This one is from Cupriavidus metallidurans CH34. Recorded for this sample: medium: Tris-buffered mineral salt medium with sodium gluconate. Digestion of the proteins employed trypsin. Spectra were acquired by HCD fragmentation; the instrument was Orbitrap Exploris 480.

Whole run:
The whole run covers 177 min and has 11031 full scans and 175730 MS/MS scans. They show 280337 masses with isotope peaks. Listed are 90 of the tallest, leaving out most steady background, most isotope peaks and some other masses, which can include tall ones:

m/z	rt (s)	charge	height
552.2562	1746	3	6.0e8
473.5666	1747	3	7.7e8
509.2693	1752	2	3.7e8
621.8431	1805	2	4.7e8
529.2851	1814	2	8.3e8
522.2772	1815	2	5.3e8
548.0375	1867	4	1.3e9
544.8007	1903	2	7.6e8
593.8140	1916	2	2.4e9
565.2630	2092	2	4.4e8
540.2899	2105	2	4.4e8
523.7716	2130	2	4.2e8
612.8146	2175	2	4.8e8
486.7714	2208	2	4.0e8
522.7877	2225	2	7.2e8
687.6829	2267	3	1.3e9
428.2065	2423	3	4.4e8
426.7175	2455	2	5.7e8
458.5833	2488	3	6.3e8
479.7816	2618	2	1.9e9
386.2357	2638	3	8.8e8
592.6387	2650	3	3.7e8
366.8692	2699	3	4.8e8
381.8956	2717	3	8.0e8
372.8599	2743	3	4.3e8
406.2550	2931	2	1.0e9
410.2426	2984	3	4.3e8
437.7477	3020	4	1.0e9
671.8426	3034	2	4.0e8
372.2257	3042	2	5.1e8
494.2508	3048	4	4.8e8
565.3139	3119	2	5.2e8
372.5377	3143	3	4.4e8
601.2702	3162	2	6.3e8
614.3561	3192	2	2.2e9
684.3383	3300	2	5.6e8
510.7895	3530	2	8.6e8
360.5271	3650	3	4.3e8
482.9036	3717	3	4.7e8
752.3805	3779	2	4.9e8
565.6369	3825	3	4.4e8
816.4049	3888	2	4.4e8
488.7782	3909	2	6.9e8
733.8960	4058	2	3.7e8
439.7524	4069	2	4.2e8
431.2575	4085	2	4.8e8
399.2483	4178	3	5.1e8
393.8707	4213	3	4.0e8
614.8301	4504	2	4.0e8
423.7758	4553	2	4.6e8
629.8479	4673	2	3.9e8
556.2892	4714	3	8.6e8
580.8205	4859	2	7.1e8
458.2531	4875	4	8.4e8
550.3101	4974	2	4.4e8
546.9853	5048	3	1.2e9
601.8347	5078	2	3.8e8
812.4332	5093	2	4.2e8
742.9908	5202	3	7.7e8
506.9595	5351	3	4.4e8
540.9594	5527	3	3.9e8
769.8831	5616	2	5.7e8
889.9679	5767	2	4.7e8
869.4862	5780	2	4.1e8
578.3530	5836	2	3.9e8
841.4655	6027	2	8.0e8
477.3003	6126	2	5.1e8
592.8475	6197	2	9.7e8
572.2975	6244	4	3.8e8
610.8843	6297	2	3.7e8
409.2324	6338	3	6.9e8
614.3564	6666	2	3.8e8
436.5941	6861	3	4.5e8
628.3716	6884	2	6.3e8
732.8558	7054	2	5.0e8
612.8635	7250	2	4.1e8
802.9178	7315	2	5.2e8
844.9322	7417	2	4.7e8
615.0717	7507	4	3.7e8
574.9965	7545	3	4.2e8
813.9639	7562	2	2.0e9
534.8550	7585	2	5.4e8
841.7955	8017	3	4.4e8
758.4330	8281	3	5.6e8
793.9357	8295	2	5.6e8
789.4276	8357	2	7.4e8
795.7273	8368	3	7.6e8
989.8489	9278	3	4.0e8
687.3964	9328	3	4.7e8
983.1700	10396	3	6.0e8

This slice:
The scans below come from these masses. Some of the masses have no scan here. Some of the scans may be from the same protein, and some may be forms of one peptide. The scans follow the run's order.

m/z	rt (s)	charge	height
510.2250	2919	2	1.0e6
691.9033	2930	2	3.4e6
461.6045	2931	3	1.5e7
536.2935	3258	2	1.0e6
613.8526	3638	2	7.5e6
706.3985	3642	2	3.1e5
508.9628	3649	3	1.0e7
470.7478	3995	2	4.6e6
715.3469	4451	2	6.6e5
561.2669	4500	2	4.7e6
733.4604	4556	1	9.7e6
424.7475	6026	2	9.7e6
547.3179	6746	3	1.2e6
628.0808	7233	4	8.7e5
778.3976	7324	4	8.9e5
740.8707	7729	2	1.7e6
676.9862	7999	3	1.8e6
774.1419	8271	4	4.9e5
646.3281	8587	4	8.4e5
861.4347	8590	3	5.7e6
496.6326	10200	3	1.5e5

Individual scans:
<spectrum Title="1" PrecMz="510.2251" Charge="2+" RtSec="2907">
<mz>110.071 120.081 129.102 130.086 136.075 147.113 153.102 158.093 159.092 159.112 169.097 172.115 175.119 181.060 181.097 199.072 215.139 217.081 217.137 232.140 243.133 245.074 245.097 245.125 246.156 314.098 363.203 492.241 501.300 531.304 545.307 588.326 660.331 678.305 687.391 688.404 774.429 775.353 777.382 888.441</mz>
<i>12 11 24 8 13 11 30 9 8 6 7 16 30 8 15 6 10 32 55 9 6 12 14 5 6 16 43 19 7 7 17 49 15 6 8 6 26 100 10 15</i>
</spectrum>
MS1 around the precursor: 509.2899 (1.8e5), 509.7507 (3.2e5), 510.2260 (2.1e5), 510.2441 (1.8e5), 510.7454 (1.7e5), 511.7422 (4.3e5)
Candidate sequences: {"PM[+15.9949]PADWMR": "95%"}
Source protein: NAD(P) transhydrogenase subunit alpha part 1 (pntAa, Q1LJ40)
Labelled peaks: 158.09 y1-NH3; 159.09 W immonium; 175.12 y1; 181.10 b2-CH4SO; 245.10 b2; 492.24 y3; 678.31 y5; 775.35 y6

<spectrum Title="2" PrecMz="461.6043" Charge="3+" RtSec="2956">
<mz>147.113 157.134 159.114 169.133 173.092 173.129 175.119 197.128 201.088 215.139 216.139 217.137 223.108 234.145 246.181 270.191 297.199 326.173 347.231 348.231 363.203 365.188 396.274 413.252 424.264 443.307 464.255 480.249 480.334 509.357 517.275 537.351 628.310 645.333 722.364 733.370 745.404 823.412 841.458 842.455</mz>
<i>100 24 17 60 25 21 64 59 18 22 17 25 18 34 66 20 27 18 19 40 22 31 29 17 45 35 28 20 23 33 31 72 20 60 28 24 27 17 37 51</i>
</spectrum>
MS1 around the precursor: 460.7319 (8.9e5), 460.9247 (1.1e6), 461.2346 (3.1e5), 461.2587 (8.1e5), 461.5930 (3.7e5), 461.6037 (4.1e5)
Candidate sequences: {"RAPVLLQEETVK": "85%"}
Source protein: NAD(P) transhydrogenase subunit alpha part 1 (pntAa, Q1LJ40)
Labelled peaks: 147.11 y1; 246.18 y2; 297.20 a3; 347.23 y3; 396.27 a4; 424.26 b4; 509.36 a5; 537.35 b5; 733.37 y6

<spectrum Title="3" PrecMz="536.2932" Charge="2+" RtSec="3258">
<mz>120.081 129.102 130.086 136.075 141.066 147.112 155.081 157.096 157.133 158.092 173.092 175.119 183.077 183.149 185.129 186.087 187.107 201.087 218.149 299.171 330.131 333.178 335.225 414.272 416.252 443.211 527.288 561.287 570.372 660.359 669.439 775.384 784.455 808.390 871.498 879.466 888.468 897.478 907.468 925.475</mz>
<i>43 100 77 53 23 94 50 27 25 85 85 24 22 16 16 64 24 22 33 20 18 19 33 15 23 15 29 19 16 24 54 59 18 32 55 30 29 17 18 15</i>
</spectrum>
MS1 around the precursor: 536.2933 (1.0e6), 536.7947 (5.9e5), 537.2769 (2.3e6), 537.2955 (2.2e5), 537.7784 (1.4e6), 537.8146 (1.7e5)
Candidate sequences: {"EASDVRPAVK": "99%"}
Source protein: NAD(P) transhydrogenase subunit alpha part 1 (pntAa, Q1LJ40)
Labelled peaks: 129.10 y1-H2O; 130.09 y1-NH3; 147.11 y1; 173.09 a2; 183.08 b2-H2O; 201.09 b2; 335.23 y6++; 414.27 y4; 527.29 precursor-H2O++; 570.37 y5; 669.44 y6; 808.39 b8-H2O; 871.50 y8; 897.48 a9; 907.47 b9-H2O; 925.48 b9

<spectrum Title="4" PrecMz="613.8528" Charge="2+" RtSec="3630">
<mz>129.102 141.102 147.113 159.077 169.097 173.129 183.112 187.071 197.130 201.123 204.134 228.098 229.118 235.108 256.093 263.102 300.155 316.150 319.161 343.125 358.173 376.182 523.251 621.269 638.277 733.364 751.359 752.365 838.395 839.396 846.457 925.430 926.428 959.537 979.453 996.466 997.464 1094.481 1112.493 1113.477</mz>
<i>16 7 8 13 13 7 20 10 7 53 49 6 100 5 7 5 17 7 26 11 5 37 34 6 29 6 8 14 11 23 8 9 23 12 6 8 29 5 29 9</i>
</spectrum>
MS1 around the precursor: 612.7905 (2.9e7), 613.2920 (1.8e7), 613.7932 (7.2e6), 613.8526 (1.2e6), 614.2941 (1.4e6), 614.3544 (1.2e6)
Candidate sequences: {"APVLLQEETVK": "90%"}
Source protein: NAD(P) transhydrogenase subunit alpha part 1 (pntAa, Q1LJ40)
Labelled peaks: 129.10 y1-H2O; 141.10 a2; 147.11 y1; 169.10 b2; 733.36 y6; 846.46 y7; 959.54 y8

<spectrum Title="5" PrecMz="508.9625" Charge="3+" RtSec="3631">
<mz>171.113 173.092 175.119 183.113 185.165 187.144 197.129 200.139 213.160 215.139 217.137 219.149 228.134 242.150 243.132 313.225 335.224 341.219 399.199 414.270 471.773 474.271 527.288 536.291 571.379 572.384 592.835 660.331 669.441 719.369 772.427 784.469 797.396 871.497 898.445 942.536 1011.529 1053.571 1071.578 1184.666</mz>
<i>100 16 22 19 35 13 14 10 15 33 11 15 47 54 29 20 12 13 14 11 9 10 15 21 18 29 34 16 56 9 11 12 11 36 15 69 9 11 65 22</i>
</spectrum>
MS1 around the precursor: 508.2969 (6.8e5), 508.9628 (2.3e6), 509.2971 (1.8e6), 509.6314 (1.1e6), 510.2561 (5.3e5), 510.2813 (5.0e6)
Compared with scan 3, the neutral mass is about 453.29 Da heavier. Shared peaks include that scan's y4, y6, y6++ and y8.
Candidate sequences: {"LGAVIEASDVRPAVK": "99%"}
Source protein: NAD(P) transhydrogenase subunit alpha part 1 (pntAa, Q1LJ40)
Labelled peaks: 171.11 b2; 185.17 int VI-CO; 213.16 int VI; 215.14 int IE-CO; 228.13 int GAV; 242.15 b3; 243.13 int IE; 313.23 a4; 335.22 y6++; 341.22 b4; 414.27 y4; 471.77 y9++; 527.29 y10-H2O++; 536.29 y10++; 592.84 y11++; 669.44 y6; 784.47 y7; 871.50 y8; 942.54 y9; 1053.57 y10-H2O; 1071.58 y10; 1184.67 y11

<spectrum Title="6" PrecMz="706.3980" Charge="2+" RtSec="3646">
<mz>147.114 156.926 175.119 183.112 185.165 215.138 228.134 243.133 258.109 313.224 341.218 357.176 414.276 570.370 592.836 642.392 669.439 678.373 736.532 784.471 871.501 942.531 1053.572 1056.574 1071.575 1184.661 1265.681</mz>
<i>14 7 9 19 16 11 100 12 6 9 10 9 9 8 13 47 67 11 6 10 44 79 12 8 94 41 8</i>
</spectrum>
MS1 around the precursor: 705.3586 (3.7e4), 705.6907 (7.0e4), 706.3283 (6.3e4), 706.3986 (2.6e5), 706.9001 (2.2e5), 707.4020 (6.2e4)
Against scan 5, the neutral mass is about 113.08 Da lighter. The peaks in common include that scan's y4, y6, y7, y8, y9, y10, y11 and y11++. Shifted by that mass: that scan's b4 to 228.13 (b3 here).
Candidate sequences: {"GAVIEASDVRPAVK": "99%"}
Source protein: NAD(P) transhydrogenase subunit alpha part 1 (pntAa, Q1LJ40)
Labelled peaks: 147.11 y1; 215.14 int IE-CO; 228.13 b3; 243.13 int IE; 313.22 a4; 341.22 b4; 414.28 y4; 570.37 y5; 592.84 y11++; 669.44 y6; 784.47 y7; 871.50 y8; 942.53 y9; 1053.57 y10-H2O; 1071.58 y10; 1184.66 y11; 1265.68 b13

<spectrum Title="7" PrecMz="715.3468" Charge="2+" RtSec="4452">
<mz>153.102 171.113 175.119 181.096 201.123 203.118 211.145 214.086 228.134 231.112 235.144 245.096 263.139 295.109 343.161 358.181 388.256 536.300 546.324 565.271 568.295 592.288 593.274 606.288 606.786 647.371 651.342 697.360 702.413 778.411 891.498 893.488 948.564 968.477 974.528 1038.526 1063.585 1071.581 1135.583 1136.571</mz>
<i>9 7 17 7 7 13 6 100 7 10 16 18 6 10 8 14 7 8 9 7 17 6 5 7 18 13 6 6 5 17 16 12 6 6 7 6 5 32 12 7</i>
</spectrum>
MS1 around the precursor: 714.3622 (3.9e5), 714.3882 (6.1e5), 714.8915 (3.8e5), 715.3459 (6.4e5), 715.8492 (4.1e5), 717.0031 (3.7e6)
Candidate sequences: {"FM[+15.9949]PM[+15.9949]LMTAAGTVK": "99%"}
Source protein: NAD(P) transhydrogenase subunit alpha part 1 (pntAa, Q1LJ40)
Labelled peaks: 231.11 b2-CH4SO; 295.11 b2; 358.18 int PM[+15.9949]L; 536.30 y11-CH4SO++; 546.32 y6; 568.30 y11++; 647.37 y7; 778.41 y8; 891.50 y9; 974.53 y10-CH4SO; 1038.53 y10; 1071.58 y11-CH4SO; 1135.58 y11

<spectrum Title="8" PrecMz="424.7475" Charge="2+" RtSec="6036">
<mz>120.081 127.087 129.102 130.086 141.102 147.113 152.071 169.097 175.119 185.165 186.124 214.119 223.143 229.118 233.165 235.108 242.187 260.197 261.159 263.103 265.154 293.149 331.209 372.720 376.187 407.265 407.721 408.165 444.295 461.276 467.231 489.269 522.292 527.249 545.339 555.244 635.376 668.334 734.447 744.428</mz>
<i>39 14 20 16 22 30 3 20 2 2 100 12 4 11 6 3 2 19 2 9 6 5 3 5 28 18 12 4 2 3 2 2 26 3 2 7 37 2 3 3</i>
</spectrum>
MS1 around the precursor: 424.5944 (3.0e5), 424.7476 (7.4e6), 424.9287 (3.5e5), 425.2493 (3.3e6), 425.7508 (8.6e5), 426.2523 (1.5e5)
Candidate sequences: {"NVLDFLK": "99%"}
Source protein: NAD(P) transhydrogenase subunit alpha part 1 (pntAa, Q1LJ40)
Labelled peaks: 120.08 F immonium; 129.10 y1-H2O; 130.09 y1-NH3; 147.11 y1; 186.12 a2; 214.12 b2; 229.12 int LD; 233.17 int FL-CO; 235.11 int DF-CO; 242.19 y2-H2O; 260.20 y2; 261.16 int FL; 263.10 int DF; 376.19 int LDF; 407.27 y3; 489.27 int LDFL; 522.29 y4; 635.38 y5; 734.45 y6

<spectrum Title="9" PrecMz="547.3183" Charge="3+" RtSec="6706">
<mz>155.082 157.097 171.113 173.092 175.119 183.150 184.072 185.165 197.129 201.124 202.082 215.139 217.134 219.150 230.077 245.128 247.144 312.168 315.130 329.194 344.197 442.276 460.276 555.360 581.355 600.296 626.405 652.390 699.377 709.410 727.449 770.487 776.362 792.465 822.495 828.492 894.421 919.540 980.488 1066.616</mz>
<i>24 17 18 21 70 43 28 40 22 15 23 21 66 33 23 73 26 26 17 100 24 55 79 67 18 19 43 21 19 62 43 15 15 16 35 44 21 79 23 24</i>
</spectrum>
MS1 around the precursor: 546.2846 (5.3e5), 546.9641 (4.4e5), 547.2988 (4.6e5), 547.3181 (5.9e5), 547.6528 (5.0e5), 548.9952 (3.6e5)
Candidate sequences: {"ATQADIVITTALIPGR": "99%"}
Source protein: NAD(P) transhydrogenase subunit alpha part 1 (pntAa, Q1LJ40)
Labelled peaks: 155.08 b2-H2O; 173.09 b2; 175.12 y1; 312.17 y3-NH3; 315.13 int QAD; 329.19 y3; 442.28 y4; 555.36 y5; 600.30 b6; 626.41 y6; 699.38 b7; 727.45 y7; 828.49 y8
Looks chimeric with: NDPFVFPLGAGHVIR, 3+, precursor 546.96. Ions: 230.08 b2; 581.36 y5; 652.39 y6; 709.41 y7; 822.50 y8; 1066.62 y10

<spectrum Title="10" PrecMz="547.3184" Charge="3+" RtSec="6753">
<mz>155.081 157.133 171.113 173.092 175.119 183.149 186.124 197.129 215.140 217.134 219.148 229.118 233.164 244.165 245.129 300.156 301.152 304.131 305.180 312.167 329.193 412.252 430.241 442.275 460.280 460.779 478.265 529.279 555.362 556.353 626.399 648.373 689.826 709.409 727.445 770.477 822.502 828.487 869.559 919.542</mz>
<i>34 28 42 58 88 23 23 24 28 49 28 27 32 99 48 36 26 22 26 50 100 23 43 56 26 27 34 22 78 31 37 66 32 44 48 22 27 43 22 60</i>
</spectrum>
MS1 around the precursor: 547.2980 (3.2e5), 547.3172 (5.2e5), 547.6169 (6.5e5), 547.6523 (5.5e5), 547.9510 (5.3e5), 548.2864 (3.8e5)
Same precursor as scan 9. The peaks in common include that scan's b2, y1, y3, y4, y5, y6, y7 and y8.
Candidate sequences: {"ATQADIVITTALIPGR": "99%"}
Source protein: NAD(P) transhydrogenase subunit alpha part 1 (pntAa, Q1LJ40)
Labelled peaks: 155.08 b2-H2O; 173.09 b2; 175.12 y1; 300.16 int ADI; 301.15 b3; 312.17 y3-NH3; 329.19 y3; 442.28 y4; 555.36 y5; 626.40 y6; 727.45 y7; 828.49 y8

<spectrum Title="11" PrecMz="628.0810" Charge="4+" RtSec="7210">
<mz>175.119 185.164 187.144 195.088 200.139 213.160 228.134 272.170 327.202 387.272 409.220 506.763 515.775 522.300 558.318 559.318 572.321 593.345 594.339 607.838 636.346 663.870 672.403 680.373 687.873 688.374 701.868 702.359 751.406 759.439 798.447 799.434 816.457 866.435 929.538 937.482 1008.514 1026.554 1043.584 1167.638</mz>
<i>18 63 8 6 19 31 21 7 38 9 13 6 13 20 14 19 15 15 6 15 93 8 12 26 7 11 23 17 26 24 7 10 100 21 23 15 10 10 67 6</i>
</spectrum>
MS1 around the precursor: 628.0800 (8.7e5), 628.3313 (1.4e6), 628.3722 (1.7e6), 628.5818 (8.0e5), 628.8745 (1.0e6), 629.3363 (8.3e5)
Candidate sequences: {"HGVTLIGHTNLAGMVAADASALYAR": "99%"}
Source protein: NAD(P) transhydrogenase subunit alpha part 1 (pntAa, Q1LJ40)
Labelled peaks: 175.12 y1; 195.09 b2; 409.22 y3; 515.78 b10++; 522.30 y4; 572.32 b11++; 593.35 y5; 607.84 b12++; 636.35 b13++; 680.37 y6; 701.87 b14++; 751.41 y7; 866.44 y8; 937.48 y9; 1008.51 y10
Looks chimeric with: VINLGSLGDIVR, 2+, precursor 628.37. Ions: 213.16 b2; 327.20 b3; 387.27 y3; 559.32 y5; 672.40 y6; 759.44 y7; 816.46 y8; 929.54 y9; 1043.58 y10

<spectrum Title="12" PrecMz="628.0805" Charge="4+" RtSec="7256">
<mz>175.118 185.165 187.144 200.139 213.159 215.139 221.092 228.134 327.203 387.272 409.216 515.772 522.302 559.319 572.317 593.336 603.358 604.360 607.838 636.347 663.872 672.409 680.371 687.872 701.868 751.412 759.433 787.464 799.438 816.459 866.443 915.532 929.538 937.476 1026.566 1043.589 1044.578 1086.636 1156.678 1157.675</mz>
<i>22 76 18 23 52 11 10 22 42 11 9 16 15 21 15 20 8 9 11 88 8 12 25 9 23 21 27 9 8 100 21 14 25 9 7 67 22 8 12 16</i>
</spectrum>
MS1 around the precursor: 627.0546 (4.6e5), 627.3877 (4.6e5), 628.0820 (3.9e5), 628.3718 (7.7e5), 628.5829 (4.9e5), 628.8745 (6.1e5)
Same precursor as scan 11. The peaks in common include scan 11's y1, y3, y4, y5, y6, y7, y8 and y9.
Candidate sequences: {"HGVTLIGHTNLAGMVAADASALYAR": "99%"}
Source protein: NAD(P) transhydrogenase subunit alpha part 1 (pntAa, Q1LJ40)
Labelled peaks: 175.12 y1; 409.22 y3; 515.77 b10++; 522.30 y4; 572.32 b11++; 593.34 y5; 603.36 b6-H2O; 607.84 b12++; 636.35 b13++; 680.37 y6; 701.87 b14++; 751.41 y7; 866.44 y8; 937.48 y9
Looks chimeric with: VINLGSLGDIVR, 2+, precursor 628.37. Ions: 213.16 b2; 327.20 b3; 387.27 y3; 559.32 y5; 759.43 y7; 816.46 y8; 929.54 y9; 1043.59 y10

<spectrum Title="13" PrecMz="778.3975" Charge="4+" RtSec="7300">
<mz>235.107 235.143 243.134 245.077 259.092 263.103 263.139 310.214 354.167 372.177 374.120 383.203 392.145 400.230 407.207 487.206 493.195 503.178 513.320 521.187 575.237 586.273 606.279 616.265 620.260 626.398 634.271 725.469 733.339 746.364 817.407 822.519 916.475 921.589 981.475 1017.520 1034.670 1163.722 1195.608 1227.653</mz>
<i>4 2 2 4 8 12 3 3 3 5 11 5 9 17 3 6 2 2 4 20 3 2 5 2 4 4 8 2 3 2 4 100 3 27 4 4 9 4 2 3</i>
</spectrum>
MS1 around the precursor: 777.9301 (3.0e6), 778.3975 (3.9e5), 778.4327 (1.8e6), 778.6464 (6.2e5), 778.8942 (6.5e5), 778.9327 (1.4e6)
Candidate sequences: {"QMKPGSVVVDLAAAQGGNC[+57.0215]PLTVADEVVER": "60%"}
Source protein: NAD(P) transhydrogenase subunit alpha part 1 (pntAa, Q1LJ40), if the peptide is right
Labelled peaks: 243.13 b4++; 746.36 y6; 817.41 y7; 916.48 y8; 1017.52 y9; 1227.65 y11
Looks chimeric with: FDEEIVPVLIPQR, 2+, precursor 777.93. Ions: 263.10 b2; 392.15 b3; 400.23 y3; 521.19 b4; 626.40 y5; 634.27 b5; 725.47 y6; 733.34 b6; 822.52 y7; 921.59 y8; 1034.67 y9; 1163.72 y10

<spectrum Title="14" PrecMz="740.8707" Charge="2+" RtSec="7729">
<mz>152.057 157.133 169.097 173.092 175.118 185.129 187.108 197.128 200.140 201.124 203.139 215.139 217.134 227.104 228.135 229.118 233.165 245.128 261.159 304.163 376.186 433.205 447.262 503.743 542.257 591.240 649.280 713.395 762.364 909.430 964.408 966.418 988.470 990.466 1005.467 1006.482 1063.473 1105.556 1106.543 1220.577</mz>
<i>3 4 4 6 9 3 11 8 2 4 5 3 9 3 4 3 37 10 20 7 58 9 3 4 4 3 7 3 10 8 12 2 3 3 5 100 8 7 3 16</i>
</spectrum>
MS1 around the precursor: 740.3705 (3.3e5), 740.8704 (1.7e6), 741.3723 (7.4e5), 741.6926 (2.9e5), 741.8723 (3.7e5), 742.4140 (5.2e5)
Candidate sequences: {"FLDVPFLTDEER": "99%"}
Source protein: NAD(P) transhydrogenase subunit alpha part 1 (pntAa, Q1LJ40)
Labelled peaks: 175.12 y1; 197.13 int VP; 201.12 int LD-CO; 215.14 int LT; 217.13 int PF-CO; 229.12 int LD; 233.17 a2; 245.13 int PF; 261.16 b2; 304.16 y2; 376.19 b3; 433.21 y3; 503.74 y8++; 649.28 y5; 762.36 y6; 909.43 y7; 988.47 y8-H2O; 1006.48 y8; 1105.56 y9; 1220.58 y10

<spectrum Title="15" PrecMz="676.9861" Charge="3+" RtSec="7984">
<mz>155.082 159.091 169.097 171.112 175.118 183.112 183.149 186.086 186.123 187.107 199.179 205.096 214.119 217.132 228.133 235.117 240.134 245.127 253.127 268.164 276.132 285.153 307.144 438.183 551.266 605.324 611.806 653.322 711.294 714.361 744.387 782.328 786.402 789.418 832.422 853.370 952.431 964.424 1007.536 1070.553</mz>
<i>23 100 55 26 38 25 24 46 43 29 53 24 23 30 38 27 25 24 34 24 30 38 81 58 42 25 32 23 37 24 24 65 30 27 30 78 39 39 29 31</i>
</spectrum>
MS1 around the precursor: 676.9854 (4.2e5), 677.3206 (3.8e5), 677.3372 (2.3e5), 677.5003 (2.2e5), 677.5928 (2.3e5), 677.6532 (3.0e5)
Candidate sequences: {"YTLNLEDDIVAAC[+57.0215]LMC[+57.0215]K": "99%"}
Source protein: NAD(P) transhydrogenase subunit alpha part 1 (pntAa, Q1LJ40)
Labelled peaks: 307.14 y2; 438.18 y3; 551.27 y4; 605.32 b5; 711.29 y5; 782.33 y6; 853.37 y7; 952.43 y8; 964.42 b8

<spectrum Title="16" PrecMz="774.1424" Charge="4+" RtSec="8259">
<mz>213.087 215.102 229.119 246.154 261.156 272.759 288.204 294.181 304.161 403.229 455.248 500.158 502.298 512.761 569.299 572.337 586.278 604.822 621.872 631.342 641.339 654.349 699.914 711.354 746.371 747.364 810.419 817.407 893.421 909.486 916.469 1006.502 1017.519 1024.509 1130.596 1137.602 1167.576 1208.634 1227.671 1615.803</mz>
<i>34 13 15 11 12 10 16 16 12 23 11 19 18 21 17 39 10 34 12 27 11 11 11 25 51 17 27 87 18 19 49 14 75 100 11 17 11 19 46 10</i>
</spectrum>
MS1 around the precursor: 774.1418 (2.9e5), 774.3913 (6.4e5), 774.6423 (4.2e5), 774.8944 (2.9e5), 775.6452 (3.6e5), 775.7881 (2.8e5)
Candidate sequences: {"[-17.0265]-QMKPGSVVVDLAAAQGGNC[+57.0215]PLTVADEVVER": "99%"}
Source protein: NAD(P) transhydrogenase subunit alpha part 1 (pntAa, Q1LJ40)
Labelled peaks: 215.10 int VD; 229.12 int DL; 304.16 y2; 403.23 y3; 455.25 b9++; 502.30 y4; 512.76 b10++; 569.30 b11++; 604.82 b12++; 631.34 y5; 711.35 b7; 746.37 y6; 810.42 b8; 817.41 y7; 909.49 b9; 916.47 y8; 1006.50 b10-H2O; 1017.52 y9; 1024.51 b10; 1130.60 y10; 1137.60 b11; 1208.63 b12; 1227.67 y11

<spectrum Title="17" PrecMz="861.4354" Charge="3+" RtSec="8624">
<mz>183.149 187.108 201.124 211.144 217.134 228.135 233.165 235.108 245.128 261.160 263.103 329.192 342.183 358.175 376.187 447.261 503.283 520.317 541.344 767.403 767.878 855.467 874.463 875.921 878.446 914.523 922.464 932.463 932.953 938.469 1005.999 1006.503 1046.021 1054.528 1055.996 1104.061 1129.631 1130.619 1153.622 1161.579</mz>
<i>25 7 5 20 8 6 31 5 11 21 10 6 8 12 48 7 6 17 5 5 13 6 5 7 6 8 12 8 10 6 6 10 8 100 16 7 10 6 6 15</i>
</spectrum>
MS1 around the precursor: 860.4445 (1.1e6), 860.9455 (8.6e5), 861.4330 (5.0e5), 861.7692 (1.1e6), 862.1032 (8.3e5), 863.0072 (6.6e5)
Compared with scan 14, the neutral mass is about 1101.56 Da heavier. The peaks in common include that scan's b2 and b3. Moved by the same mass, divided by the ion's charge: that scan's y8++ to 1054.53 (y19++ here).
Candidate sequences: {"FLDVPFLTDEEREIAQGVGGYAR": "90%"}
Source protein: NAD(P) transhydrogenase subunit alpha part 1 (pntAa, Q1LJ40)
Labelled peaks: 217.13 int PF-CO; 233.17 a2; 235.11 int YA; 245.13 int PF; 261.16 b2; 358.18 b3-H2O; 376.19 b3; 767.88 y14++; 875.92 y16++; 878.45 y9; 932.46 y17++; 1006.00 y18++; 1006.50 y18++ isotope; 1046.02 y19-NH3++; 1054.53 y19++; 1104.06 y20++; 1161.58 y21++

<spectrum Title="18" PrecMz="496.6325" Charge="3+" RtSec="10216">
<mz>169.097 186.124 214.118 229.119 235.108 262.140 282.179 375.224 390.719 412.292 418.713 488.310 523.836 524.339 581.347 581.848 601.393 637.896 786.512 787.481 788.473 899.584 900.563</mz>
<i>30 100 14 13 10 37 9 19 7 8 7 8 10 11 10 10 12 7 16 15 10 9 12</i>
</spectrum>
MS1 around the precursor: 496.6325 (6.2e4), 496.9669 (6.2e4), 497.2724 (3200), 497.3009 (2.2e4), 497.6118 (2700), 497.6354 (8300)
Compared with scan 8, the neutral mass is about 639.40 Da heavier. Recurring here: that scan's b2. Moved by the same mass: that scan's y1 to 786.51 (y6 here), y2 to 899.58 (y7 here).
Candidate sequences: {"NVLDFLK[+57.0215]LIIDK": "90%"}
Source protein: NAD(P) transhydrogenase subunit alpha part 1 (pntAa, Q1LJ40)
Labelled peaks: 186.12 a2; 214.12 b2; 229.12 int LD; 262.14 y2; 375.22 y3; 412.29 int LK[+57.0215]L; 488.31 y4; 523.84 y8++; 524.34 y8++ isotope; 581.35 y9++; 581.85 y9++ isotope; 601.39 y5; 637.90 y10++; 786.51 y6; 899.58 y7

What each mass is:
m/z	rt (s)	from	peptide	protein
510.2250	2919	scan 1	PM[+15.9949]PADWMR	pntAa
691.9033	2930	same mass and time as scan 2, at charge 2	RAPVLLQEETVK	pntAa
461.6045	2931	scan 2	RAPVLLQEETVK	pntAa
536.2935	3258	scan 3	EASDVRPAVK	pntAa
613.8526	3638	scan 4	APVLLQEETVK	pntAa
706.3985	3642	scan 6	GAVIEASDVRPAVK	pntAa
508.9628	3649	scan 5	LGAVIEASDVRPAVK	pntAa
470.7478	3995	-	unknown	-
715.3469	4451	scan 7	FM[+15.9949]PM[+15.9949]LMTAAGTVK	pntAa
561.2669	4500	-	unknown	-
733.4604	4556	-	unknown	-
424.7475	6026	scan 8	NVLDFLK	pntAa
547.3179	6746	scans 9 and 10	ATQADIVITTALIPGR	pntAa
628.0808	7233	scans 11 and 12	HGVTLIGHTNLAGMVAADASALYAR	pntAa
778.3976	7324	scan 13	QMKPGSVVVDLAAAQGGNC[+57.0215]PLTVADEVVER (uncertain)	pntAa, if the peptide is right
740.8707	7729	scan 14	FLDVPFLTDEER	pntAa
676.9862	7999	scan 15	YTLNLEDDIVAAC[+57.0215]LMC[+57.0215]K	pntAa
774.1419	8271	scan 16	[-17.0265]-QMKPGSVVVDLAAAQGGNC[+57.0215]PLTVADEVVER	pntAa
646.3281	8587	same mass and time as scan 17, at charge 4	FLDVPFLTDEEREIAQGVGGYAR	pntAa
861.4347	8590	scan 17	FLDVPFLTDEEREIAQGVGGYAR	pntAa
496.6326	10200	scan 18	NVLDFLK[+57.0215]LIIDK	pntAa

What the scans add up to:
- Scans 1, 2, 3, 4, 5, 6, 7, 8, 9, 10, 11, 12, 14, 15, 16, 17 and 18: 15 peptides of NAD(P) transhydrogenase subunit alpha part 1 (pntAa, Q1LJ40). These scans cover residues 179-191, 214-228, 238-268, 278-372 and 376-392 of its 401 residues. Scan 13 may belong here too.